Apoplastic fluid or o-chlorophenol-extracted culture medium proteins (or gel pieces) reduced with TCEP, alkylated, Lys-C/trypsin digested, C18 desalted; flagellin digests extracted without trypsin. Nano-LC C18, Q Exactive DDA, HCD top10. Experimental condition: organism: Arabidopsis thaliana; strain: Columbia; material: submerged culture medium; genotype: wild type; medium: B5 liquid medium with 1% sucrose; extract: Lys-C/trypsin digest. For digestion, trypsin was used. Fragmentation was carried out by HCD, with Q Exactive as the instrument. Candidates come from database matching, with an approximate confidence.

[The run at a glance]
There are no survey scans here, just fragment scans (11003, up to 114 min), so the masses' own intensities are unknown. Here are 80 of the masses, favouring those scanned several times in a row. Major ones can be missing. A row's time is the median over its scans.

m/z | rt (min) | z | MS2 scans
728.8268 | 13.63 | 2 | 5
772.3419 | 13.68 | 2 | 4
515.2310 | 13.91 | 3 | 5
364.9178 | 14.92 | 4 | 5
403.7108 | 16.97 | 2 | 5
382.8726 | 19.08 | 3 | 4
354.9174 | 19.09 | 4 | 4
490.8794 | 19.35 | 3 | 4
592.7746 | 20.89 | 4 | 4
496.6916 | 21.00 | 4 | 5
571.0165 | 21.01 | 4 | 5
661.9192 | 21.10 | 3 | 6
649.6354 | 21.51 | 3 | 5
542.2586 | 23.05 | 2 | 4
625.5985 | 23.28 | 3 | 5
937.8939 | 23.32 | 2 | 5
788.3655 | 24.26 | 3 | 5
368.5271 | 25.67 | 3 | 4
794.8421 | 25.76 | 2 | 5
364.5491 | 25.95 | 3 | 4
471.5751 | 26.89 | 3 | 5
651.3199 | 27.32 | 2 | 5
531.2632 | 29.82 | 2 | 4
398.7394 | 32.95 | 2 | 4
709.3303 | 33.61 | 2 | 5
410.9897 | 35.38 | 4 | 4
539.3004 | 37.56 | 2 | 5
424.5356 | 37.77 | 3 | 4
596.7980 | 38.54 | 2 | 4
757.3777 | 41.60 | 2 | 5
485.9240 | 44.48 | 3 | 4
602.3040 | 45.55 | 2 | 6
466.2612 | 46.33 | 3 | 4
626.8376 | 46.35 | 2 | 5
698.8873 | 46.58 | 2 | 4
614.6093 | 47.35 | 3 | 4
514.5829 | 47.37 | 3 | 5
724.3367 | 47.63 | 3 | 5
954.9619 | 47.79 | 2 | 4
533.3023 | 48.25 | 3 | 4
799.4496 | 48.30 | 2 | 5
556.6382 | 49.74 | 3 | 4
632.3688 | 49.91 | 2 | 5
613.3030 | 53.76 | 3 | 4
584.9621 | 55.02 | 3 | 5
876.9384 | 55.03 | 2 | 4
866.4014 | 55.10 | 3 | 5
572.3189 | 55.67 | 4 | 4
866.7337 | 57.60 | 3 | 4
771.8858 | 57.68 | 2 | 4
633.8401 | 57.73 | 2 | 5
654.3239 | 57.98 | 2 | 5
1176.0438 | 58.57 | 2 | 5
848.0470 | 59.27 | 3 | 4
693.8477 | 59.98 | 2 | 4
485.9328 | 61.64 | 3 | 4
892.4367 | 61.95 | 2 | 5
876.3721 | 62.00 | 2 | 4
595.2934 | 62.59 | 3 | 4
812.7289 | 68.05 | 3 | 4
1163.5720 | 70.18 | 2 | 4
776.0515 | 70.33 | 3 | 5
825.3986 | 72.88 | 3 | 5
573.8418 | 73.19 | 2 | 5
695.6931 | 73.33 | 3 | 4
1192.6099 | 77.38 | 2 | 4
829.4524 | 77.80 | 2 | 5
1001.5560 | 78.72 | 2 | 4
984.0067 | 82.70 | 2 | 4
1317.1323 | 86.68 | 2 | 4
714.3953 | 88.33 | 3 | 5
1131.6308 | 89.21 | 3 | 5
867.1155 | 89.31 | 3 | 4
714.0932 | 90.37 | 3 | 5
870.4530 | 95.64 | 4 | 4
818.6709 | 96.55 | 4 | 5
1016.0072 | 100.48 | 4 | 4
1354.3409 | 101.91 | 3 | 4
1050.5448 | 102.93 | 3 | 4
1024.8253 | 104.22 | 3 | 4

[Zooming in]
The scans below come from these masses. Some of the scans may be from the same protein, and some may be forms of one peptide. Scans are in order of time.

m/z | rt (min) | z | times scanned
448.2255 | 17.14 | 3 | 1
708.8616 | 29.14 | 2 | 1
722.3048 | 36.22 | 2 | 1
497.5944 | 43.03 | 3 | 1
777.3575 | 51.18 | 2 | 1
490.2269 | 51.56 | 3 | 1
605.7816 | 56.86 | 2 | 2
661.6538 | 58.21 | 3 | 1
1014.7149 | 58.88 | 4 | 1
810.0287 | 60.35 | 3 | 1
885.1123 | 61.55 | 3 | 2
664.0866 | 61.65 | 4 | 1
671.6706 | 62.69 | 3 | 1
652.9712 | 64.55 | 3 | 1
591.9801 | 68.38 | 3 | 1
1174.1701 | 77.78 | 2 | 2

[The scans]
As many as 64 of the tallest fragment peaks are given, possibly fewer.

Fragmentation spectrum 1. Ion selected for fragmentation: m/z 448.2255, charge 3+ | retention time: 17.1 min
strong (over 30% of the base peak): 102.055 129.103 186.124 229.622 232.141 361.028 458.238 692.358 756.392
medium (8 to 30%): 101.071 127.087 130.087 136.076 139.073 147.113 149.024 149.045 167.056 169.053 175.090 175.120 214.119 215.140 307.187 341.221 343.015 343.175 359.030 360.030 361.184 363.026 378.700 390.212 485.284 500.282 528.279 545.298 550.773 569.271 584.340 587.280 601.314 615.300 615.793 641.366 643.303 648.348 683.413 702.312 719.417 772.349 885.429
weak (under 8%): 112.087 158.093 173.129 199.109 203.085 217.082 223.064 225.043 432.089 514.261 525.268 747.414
Peak assignments:
  175.120 y1
  232.141 y2
  361.184 y3
  458.238 y4
  229.622 y4²⁺
  587.280 y5
  702.312 y6
  550.773 y9²⁺
  528.279 b4
  641.366 b5
  756.392 b6
  378.700 b6²⁺
  885.429 b7
  158.093 y1-NH3
  343.175 y3-H2O
  569.271 y5-H2O
  215.140 a2
  500.282 a4
  514.261 internal-REID
  102.055 imm E
  112.087 imm R-NH3
Peptide call: IEREIDEPEGR
Probability: 0.99
Alternative assignments: none in contention

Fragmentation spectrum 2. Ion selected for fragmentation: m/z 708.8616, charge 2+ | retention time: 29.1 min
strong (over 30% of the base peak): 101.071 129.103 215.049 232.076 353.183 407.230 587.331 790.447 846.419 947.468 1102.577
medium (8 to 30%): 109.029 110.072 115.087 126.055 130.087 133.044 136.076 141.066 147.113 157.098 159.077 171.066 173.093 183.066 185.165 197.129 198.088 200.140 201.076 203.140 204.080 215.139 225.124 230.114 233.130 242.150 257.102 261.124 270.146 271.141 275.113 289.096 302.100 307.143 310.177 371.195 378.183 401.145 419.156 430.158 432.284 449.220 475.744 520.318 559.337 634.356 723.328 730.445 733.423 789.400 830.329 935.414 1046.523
Peak assignments:
  147.113 y1
  307.143 y2
  378.183 y3
  449.220 y4
  789.400 y8
  846.419 y9
  947.468 y10
  1046.523 y11
  371.195 b3
  129.103 y1-H2O
  130.087 y1-NH3
  225.124 b2-H2O
  353.183 b3-H2O
  215.139 a2
  101.071 imm Q
  133.044 imm C(cam)
Peptide call: ELQVTGPSGVAAC(cam)K
Probability: 0.99
Alternative assignments: none in contention

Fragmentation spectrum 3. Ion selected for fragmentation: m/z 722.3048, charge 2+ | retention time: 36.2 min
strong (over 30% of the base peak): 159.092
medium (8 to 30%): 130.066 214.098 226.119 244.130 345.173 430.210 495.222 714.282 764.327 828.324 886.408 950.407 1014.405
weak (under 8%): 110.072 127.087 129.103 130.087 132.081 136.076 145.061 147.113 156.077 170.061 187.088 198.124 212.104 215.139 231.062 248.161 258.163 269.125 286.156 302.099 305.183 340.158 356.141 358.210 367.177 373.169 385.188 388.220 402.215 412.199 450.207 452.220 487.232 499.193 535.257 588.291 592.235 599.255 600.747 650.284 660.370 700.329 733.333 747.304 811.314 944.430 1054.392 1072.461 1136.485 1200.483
Peak assignments:
  147.113 y1
  248.161 y2
  305.183 y3
  452.220 y4
  599.255 y5
  714.282 y6
  828.324 y7
  1014.405 y8
  1200.483 y9
  600.747 y9²⁺
  650.284 y10²⁺
  145.061 b2
  244.130 b3
  430.210 b4
  129.103 y1-H2O
  130.087 y1-NH3
  388.220 y4-CH4SO
  535.257 y5-CH4SO
  764.327 y7-CH4SO
  950.407 y8-CH4SO
  499.193 y8-NH3²⁺
  1136.485 y9-CH4SO
  592.235 y9-NH3²⁺
  226.119 b3-H2O
  412.199 b4-H2O
  402.215 a4
  258.163 internal-VW-CO
  286.156 internal-VW
  345.173 internal-WW-CO
  373.169 internal-WW
  159.092 imm W
Peptide call: GSVWWNDM(ox)M(ox)GTK
Probability: 0.99
Alternative assignments: none in contention

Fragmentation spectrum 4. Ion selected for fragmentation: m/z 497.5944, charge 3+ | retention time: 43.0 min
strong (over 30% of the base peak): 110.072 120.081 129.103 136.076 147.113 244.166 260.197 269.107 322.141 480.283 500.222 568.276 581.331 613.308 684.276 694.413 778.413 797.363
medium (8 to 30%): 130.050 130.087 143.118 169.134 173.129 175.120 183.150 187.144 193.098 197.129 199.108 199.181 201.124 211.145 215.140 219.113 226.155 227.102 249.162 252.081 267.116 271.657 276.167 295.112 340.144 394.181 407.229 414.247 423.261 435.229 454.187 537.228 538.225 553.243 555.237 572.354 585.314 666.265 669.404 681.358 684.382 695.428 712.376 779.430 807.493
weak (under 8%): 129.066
Peak assignments:
  147.113 y1
  260.197 y2
  423.261 y3
  480.283 y4
  581.331 y5
  694.413 y6
  807.493 y7
  269.107 b2
  340.144 b3
  454.187 b4
  555.237 b5
  684.276 b6
  797.363 b7
  129.103 y1-H2O
  130.087 y1-NH3
  537.228 b5-H2O
  666.265 b6-H2O
  187.144 internal-IT-CO
  197.129 internal-IT-H2O
  215.140 internal-IT
  322.141 internal-TGY
  110.072 imm H
  136.076 imm Y
Peptide call: MHANTELITGYLK
Probability: 0.99
Alternative assignments: none in contention

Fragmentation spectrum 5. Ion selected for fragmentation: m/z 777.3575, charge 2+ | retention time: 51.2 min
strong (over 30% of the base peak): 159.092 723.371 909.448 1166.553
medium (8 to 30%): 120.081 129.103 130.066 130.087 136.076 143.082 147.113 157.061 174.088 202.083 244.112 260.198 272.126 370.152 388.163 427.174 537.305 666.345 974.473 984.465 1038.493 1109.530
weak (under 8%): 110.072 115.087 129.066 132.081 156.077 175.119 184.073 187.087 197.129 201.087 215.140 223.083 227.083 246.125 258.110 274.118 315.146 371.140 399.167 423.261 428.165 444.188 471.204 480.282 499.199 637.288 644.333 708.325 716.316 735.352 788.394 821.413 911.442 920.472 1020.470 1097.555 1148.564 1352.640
Peak assignments:
  147.113 y1
  260.198 y2
  423.261 y3
  480.282 y4
  537.305 y5
  666.345 y6
  723.371 y7
  909.448 y8
  1038.493 y9
  1109.530 y10
  1166.553 y11
  1352.640 y12
  202.083 b2
  388.163 b3
  129.103 y1-H2O
  130.087 y1-NH3
  184.073 b2-H2O
  370.152 b3-H2O
  371.140 b3-NH3
  427.174 b4-H2O
  499.199 b5-NH3
  174.088 a2
  129.066 internal-GA
  201.087 internal-AE
  246.125 internal-SW-CO
  258.110 internal-GAE
  274.118 internal-SW
  315.146 internal-WGA
  444.188 internal-WGAE
  136.076 imm Y
  159.092 imm W
Peptide call: NSWGAEWGEGGYIK
Probability: 0.99
Alternative assignments: none in contention
Probable second peptide in the scan: AAEADLYLAM(ox)IDDK [z=2] - b2 143.082, b3 272.126, y5 637.288, y6 708.325, y7 821.413, y9 1097.555

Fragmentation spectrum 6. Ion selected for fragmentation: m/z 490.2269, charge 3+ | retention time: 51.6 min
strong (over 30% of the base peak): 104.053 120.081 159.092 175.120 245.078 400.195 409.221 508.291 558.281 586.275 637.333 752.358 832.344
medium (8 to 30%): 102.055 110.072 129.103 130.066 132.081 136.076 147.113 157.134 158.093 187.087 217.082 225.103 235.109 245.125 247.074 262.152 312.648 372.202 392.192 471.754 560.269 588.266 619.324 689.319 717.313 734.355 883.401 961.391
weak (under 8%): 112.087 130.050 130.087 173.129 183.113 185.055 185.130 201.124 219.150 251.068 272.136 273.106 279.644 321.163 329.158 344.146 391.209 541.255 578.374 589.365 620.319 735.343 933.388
Peak assignments:
  175.120 y1
  262.152 y2
  409.221 y3
  508.291 y4
  637.333 y5
  752.358 y6
  883.401 y7
  272.136 b2
  329.158 b3
  400.195 b4
  586.275 b5
  717.313 b6
  832.344 b7
  961.391 b8
  158.093 y1-NH3
  245.125 y2-NH3
  391.209 y3-H2O
  392.192 y3-NH3
  619.324 y5-H2O
  734.355 y6-H2O
  372.202 a4
  558.281 a5
  689.319 a6
  933.388 a8
  217.082 internal-DE-CO
  235.109 internal-FS
  245.078 internal-DE
  247.074 internal-MD
  344.146 internal-DEV
  102.055 imm E
  104.053 imm M
  112.087 imm R-NH3
  120.081 imm F
  159.092 imm W
Peptide call: RDGAWMDEVFSR
Probability: 0.99
Alternative assignments: none in contention

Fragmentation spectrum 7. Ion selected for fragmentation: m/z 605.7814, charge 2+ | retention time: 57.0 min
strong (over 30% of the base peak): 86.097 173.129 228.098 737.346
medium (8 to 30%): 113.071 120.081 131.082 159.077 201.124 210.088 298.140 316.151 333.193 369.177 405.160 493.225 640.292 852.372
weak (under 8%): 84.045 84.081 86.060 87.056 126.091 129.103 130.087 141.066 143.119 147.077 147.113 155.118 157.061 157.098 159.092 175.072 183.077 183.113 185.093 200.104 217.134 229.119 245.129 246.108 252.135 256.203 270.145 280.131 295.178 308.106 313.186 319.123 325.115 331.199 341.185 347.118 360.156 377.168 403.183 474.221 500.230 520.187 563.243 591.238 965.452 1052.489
Peak assignments:
  147.113 y1
  333.193 y2
  493.225 y3
  640.292 y4
  737.346 y5
  369.177 y5²⁺
  852.372 y6
  965.452 y7
  1052.489 y8
  159.077 b2
  246.108 b3
  474.221 b5
  129.103 y1-H2O
  130.087 y1-NH3
  141.066 b2-H2O
  228.098 b3-H2O
  341.185 b4-H2O
  131.082 a2
  147.077 internal-SS-CO
  157.061 internal-SS-H2O
  173.129 internal-SL-CO
  175.072 internal-SS
  183.113 internal-SL-H2O
  201.124 internal-SL
  217.134 internal-PF-CO
  229.119 internal-LD
  245.129 internal-PF
  298.140 internal-SLD-H2O
  308.106 internal-FC(cam)
  316.151 internal-SLD
  319.123 internal-C(cam)W-CO
  347.118 internal-C(cam)W
  360.156 internal-DPF
  403.183 internal-SSLD
  405.160 internal-PFC(cam)
  520.187 internal-DPFC(cam)
  591.238 internal-PFC(cam)W
  84.081 imm K-NH3
  86.097 imm L/I
  120.081 imm F
  159.092 imm W
Peptide call: ASSLDPFC(cam)WK
Probability: 0.99
Alternative assignments: none in contention

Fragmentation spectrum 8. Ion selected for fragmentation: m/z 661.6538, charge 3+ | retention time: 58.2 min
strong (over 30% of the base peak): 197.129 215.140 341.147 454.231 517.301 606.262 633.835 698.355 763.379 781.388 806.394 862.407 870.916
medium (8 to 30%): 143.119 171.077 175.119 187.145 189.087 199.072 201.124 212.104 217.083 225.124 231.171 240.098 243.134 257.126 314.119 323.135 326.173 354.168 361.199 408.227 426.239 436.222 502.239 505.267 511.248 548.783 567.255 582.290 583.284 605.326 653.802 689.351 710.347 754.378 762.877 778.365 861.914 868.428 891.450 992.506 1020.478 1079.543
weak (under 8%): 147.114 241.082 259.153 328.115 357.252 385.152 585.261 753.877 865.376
Peak assignments:
  175.119 y1
  361.199 y2
  517.301 y3
  259.153 y3²⁺
  505.267 y7²⁺
  548.783 y8²⁺
  605.326 y9²⁺
  633.835 y10²⁺
  698.355 y11²⁺
  762.877 y12²⁺
  806.394 y13²⁺
  870.916 y14²⁺
  243.134 b2
  778.365 y5-NH3
  891.450 y6-NH3
  992.506 y7-NH3
  689.351 y11-H2O²⁺
  753.877 y12-H2O²⁺
  861.914 y14-H2O²⁺
  862.407 y14-NH3²⁺
  225.124 b2-H2O
  354.168 b3-H2O
  215.140 a2
  171.077 internal-ST-H2O
  189.087 internal-ST
  199.072 internal-ES-H2O
  201.124 internal-LS
  217.083 internal-ES
  754.378 y12-H2O²⁺ 13C
  763.379 y12²⁺ 13C
Peptide call: EIESEEGLSTLYDRWR
Probability: 0.99
Alternative assignments: none in contention

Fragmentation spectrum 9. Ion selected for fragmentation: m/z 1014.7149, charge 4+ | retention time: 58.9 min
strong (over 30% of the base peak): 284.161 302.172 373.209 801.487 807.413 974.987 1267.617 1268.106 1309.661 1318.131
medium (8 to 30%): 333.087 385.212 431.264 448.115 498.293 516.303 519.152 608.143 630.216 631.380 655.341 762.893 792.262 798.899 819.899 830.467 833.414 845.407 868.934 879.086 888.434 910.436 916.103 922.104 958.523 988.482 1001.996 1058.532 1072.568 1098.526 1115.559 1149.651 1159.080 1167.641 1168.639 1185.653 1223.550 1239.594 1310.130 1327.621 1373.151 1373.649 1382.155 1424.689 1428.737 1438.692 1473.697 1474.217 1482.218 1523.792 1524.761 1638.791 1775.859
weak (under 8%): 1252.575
Peak assignments:
  431.264 y5
  631.380 y7
  801.487 y9
  498.293 y11²⁺
  1149.651 y13
  1309.661 y14
  655.341 y14²⁺
  1424.689 y15
  1523.792 y16
  1638.791 y17
  819.899 y17²⁺
  1775.859 y18
  888.434 y18²⁺
  1001.996 y20²⁺
  1058.532 y21²⁺
  1115.559 y22²⁺
  1159.080 y23²⁺
  1267.617 y25²⁺
  845.407 y25³⁺
  1318.131 y26²⁺
  879.086 y26³⁺
  1382.155 y27²⁺
  1438.692 y28²⁺
  1482.218 y29²⁺
  988.482 y29³⁺
  302.172 b3
  373.209 b4
  1373.151 y27-H2O²⁺
  1373.649 y27-NH3²⁺
  1473.697 y29-NH3²⁺
  284.161 b3-H2O
  333.087 internal-C(cam)GD
  448.115 internal-C(cam)GDD
Peptide call: STLAC(cam)GDDC(cam)ISIQTGC(cam)SNINIHDVDC(cam)GPGHGISIGGLGK
Probability: 0.99
Alternative assignments: none in contention

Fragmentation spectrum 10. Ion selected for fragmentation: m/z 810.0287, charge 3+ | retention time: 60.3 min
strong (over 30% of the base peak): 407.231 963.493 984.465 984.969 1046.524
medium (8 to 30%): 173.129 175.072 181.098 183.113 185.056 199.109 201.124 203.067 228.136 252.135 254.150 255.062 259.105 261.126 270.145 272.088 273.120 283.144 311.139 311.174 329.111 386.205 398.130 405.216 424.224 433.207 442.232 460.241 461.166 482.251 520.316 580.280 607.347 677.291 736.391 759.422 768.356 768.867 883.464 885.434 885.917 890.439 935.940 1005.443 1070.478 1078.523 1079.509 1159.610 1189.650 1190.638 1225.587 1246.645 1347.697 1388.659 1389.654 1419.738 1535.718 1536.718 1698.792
Peak assignments:
  460.241 y4
  963.493 y8
  482.251 y8²⁺
  1078.523 y9
  1225.587 y10
  1388.659 y11
  1535.718 y12
  768.356 y12²⁺
  1698.792 y13
  935.940 y15²⁺
  984.465 y16²⁺
  203.067 b2
  461.166 b5
  442.232 y4-H2O
  185.056 b2-H2O
  272.088 b3-H2O
  329.111 b4-H2O
  175.072 a2
  252.135 internal-PTA-H2O
  259.105 internal-SGN
  270.145 internal-PTA
  433.207 internal-PTAY
  580.280 internal-PTAYF
  984.969 y16²⁺ 13C
  1389.654 y11 13C
  1536.718 y12 13C
Peptide call: DSSGNPTAYFYFDPYSRPSEK
Probability: 0.99
Alternative assignments: none in contention
Probable second peptide in the scan: ISATSIYFESLPYK [z=2] - b2 201.124, y3 407.231, y4 520.316, y5 607.347, b7 736.391, b8 883.464, y8 1046.524, y9 1159.610, y10 1246.645, y11 1347.697

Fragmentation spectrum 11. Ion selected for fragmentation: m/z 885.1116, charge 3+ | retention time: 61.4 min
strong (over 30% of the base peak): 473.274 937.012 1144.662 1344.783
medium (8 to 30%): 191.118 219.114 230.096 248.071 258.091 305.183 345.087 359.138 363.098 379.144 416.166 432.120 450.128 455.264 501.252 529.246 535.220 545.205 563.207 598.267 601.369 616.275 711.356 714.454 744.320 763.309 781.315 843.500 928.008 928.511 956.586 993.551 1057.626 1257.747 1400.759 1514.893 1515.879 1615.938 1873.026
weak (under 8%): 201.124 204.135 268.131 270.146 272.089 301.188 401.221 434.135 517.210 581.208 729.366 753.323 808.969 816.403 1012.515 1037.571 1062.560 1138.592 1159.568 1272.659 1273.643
Peak assignments:
  204.135 y2
  305.183 y3
  473.274 y5
  601.369 y6
  301.188 y6²⁺
  714.454 y7
  843.500 y8
  956.586 y9
  1057.626 y10
  1144.662 y11
  1257.747 y12
  1344.783 y13
  1514.893 y15
  1615.938 y16
  1873.026 y18
  937.012 y18²⁺
  993.551 y19²⁺
  219.114 b2
  379.144 b3
  581.208 b5
  781.315 b7
  455.264 y5-H2O
  928.008 y18-H2O²⁺
  928.511 y18-NH3²⁺
  763.309 b7-H2O
  191.118 a2
  753.323 a7
  201.124 internal-SL
  230.096 internal-PC(cam)-CO
  248.071 internal-C(cam)S
  258.091 internal-PC(cam)
  270.146 internal-PAT
  345.087 internal-C(cam)SD-H2O
  359.138 internal-PC(cam)T
  363.098 internal-C(cam)SD
  434.135 internal-AC(cam)SD
  450.128 internal-C(cam)SDS
  529.246 internal-PC(cam)TGI
  616.275 internal-PC(cam)TGIS
Peptide call: FAC(cam)SDSLPC(cam)TGISLSTIELKPATGK
Probability: 0.99
Alternative assignments: none in contention

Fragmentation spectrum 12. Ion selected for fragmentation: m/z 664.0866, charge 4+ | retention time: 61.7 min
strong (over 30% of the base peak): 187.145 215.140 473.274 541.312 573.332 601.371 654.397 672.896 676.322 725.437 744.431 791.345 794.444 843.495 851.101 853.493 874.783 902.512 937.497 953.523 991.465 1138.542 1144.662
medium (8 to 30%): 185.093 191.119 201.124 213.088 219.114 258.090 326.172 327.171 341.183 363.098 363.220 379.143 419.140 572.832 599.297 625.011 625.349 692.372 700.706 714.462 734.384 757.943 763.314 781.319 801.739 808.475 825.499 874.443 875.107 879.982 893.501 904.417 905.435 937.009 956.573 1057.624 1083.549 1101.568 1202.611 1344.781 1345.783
The same neutral mass as scan 11, in a different charge state and at about the same time. The peaks in common include that scan's y6, y7, y8, y9, y10, y11, y13 and y18²⁺.
Peak assignments:
  473.274 y5
  601.371 y6
  201.124 y6³⁺
  714.462 y7
  843.495 y8
  956.573 y9
  1057.624 y10
  1144.662 y11
  572.832 y11²⁺
  1344.781 y13
  672.896 y13²⁺
  757.943 y15²⁺
  808.475 y16²⁺
  937.009 y18²⁺
  625.011 y18³⁺
  219.114 b2
  379.143 b3
  781.319 b7
  825.499 y8-H2O
  879.982 y17-NH3²⁺
  763.314 b7-H2O
  191.119 a2
  363.098 internal-C(cam)SD
  573.332 y11²⁺ 13C
  625.349 y18³⁺ 13C
  1345.783 y13 13C
Peptide call: FAC(cam)SDSLPC(cam)TGISLSTIELKPATGK
Probability: 0.99
Alternative assignments: none in contention

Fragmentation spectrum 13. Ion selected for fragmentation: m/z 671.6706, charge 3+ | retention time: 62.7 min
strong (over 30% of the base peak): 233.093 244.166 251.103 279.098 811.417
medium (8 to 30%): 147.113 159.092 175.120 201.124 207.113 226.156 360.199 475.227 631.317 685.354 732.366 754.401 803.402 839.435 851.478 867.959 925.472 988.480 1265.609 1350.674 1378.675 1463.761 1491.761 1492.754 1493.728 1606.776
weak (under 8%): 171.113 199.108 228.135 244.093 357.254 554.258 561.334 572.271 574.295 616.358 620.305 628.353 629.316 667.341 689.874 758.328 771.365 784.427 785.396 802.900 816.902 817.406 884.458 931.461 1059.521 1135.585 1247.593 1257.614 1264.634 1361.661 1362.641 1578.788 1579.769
Peak assignments:
  147.113 y1
  244.166 y2
  357.254 y3
  689.874 y11²⁺
  811.417 y13²⁺
  867.959 y14²⁺
  925.472 y15²⁺
  279.098 b2
  226.156 y2-H2O
  802.900 y13-NH3²⁺
  251.103 a2
Peptide call: YDINEEELRPYFSLPK
Probability: 0.99
Alternative assignments: none in contention
Probable second peptide in the scan: AGGGSLEIVVSESGWPTAGGAATGVDNAR [z=4] - y1 175.120, y3 360.199, y4 475.227, b7 572.271, y5 574.295, y6 631.317, b8 685.354, y7 732.366, b9 784.427, y8 803.402, y10 931.461, y11 988.480, y12 1059.521, y14 1257.614

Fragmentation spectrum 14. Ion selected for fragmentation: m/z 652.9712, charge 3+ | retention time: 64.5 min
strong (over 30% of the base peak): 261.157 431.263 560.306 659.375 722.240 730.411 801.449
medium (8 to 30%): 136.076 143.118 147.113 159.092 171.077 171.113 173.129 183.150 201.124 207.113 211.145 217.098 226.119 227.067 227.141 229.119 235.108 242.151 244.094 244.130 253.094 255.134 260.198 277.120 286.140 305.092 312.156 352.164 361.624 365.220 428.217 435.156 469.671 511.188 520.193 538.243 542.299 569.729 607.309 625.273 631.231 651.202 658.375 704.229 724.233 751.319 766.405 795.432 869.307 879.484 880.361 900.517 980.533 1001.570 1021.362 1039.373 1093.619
Peak assignments:
  147.113 y1
  261.157 y2
  431.263 y4
  560.306 y5
  659.375 y6
  730.411 y7
  801.449 y8
  900.517 y9
  1001.570 y10
  305.092 b3
  651.202 b5
  722.240 b6
  869.307 b7
  244.130 y2-NH3
  542.299 y5-H2O
  704.229 b6-H2O
  1039.373 b9-H2O
  143.118 internal-VA-CO
  171.113 internal-VA
  173.129 internal-TV-CO
  201.124 internal-TV
  207.113 internal-FS-CO
  217.098 internal-FS-H2O
  229.119 internal-VE
  235.108 internal-FS
  242.151 internal-VAA
  286.140 internal-VEG
  159.092 imm W
Peptide call: C(cam)GSC(cam)WAFSTVAAVEGINK
Probability: 0.99
Alternative assignments: none in contention
Probable second peptide in the scan: IPLTLIYDDIK [z=2] - b2 211.145, y2 260.198, y6 766.405, y7 879.484, y8 980.533, y9 1093.619

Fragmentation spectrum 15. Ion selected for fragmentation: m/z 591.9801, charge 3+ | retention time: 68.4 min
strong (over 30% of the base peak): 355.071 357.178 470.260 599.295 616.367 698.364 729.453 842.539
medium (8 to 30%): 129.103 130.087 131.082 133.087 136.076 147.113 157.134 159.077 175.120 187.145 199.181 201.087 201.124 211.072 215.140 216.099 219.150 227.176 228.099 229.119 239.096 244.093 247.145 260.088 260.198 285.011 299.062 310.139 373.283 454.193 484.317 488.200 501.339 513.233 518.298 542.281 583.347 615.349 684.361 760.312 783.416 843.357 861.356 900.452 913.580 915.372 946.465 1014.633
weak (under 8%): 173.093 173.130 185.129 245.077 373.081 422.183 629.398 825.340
Peak assignments:
  147.113 y1
  260.198 y2
  373.283 y3
  187.145 y3²⁺
  501.339 y4
  616.367 y5
  729.453 y6
  842.539 y7
  913.580 y8
  1014.633 y9
  159.077 b2
  760.312 b8
  861.356 b9
  129.103 y1-H2O
  130.087 y1-NH3
  484.317 y4-NH3
  228.099 b3-H2O
  513.233 b6-H2O
  843.357 b9-H2O
  915.372 b10-NH3
  131.082 a2
  157.134 internal-AI-CO
  173.093 internal-TA
  185.129 internal-AI
  199.181 internal-II-CO
  201.124 internal-DL-CO
  216.099 internal-NT
  227.176 internal-II
  229.119 internal-DL
  244.093 internal-DQ
  260.088 internal-SGD
  357.178 internal-IDQ
  470.260 internal-IIDQ
Peptide call: ASSGDLDNTAIIDQILK
Probability: 0.99
Alternative assignments: none in contention

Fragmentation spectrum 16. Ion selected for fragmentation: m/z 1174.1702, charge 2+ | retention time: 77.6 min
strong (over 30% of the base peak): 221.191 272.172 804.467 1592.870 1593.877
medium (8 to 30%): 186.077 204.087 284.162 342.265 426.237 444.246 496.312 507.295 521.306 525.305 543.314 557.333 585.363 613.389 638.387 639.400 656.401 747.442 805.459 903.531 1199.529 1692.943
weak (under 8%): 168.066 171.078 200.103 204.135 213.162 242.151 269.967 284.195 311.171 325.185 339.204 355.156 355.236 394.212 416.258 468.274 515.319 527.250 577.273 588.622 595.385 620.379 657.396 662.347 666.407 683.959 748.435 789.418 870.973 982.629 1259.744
Peak assignments:
  204.135 y2
  747.442 y7
  804.467 y8
  903.531 y9
  1592.870 y16
  242.151 b3
  543.314 b6
  656.401 b7
  311.171 b4-H2O
  525.305 b6-H2O
  638.387 b7-H2O
  515.319 a6
  284.162 internal-VPS
  1593.877 y16 13C
Peptide call: VAASTLLVPSGSTFLVGPVSFLGK
Probability: 0.90
Alternative assignments: none in contention

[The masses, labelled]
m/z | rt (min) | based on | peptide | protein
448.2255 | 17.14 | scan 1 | IEREIDEPEGR | CEP2
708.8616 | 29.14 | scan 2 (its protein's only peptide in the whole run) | ELQVTGPSGVAAC(cam)K | Pathogenesis-related thaumatin superfamily protein (A0A654EBB0) (rests on one peptide)
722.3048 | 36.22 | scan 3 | GSVWWNDM(ox)M(ox)GTK | hypothetical protein (A0A178ULF7)
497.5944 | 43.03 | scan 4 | MHANTELITGYLK | BGLC3
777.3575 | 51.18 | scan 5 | NSWGAEWGEGGYIK | CEP2
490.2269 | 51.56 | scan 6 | RDGAWMDEVFSR | CYOP
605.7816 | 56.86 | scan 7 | ASSLDPFC(cam)WK | hypothetical protein (A0A178ULF7)
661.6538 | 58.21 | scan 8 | EIESEEGLSTLYDRWR | CEP2
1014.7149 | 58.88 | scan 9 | STLAC(cam)GDDC(cam)ISIQTGC(cam)SNINIHDVDC(cam)GPGHGISIGGLGK | hypothetical protein (A0A178ULF7)
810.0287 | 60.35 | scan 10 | DSSGNPTAYFYFDPYSRPSEK | CYOP
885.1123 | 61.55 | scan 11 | FAC(cam)SDSLPC(cam)TGISLSTIELKPATGK | hypothetical protein (A0A178ULF7)
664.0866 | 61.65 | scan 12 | FAC(cam)SDSLPC(cam)TGISLSTIELKPATGK | hypothetical protein (A0A178ULF7)
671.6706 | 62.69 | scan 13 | YDINEEELRPYFSLPK | CYOP (or a close relative)
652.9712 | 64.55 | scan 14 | C(cam)GSC(cam)WAFSTVAAVEGINK | CEP2 (or a close relative)
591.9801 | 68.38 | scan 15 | ASSGDLDNTAIIDQILK | CYOP (or a close relative)
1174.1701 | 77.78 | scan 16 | VAASTLLVPSGSTFLVGPVSFLGK | hypothetical protein (A0A178ULF7)

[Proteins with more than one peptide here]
- Scans 1, 5, 8 and 14: 4 peptides of KDEL-tailed cysteine endopeptidase CEP2 (CEP2, Q9STL4, Arabidopsis thaliana). These scans cover residues 27-42, 149-166 and 308-332 of its 361 residues. 1 of the peptides could also come from a close relative.
- Scans 3, 7, 9, 11, 12 and 16: 5 peptides of hypothetical protein (AXX17_At5g14140, A0A178ULF7, Arabidopsis thaliana). These scans cover residues 80-103, 154-165, 237-275 and 368-402 of its 435 residues.
- Scans 6, 10, 13 and 15: 4 peptides of Probable cytosolic oligopeptidase A (CYOP, Q949P2, Arabidopsis thaliana). These scans cover residues 256-272, 355-370 and 408-440 of its 701 residues. 2 of the peptides could also come from a close relative.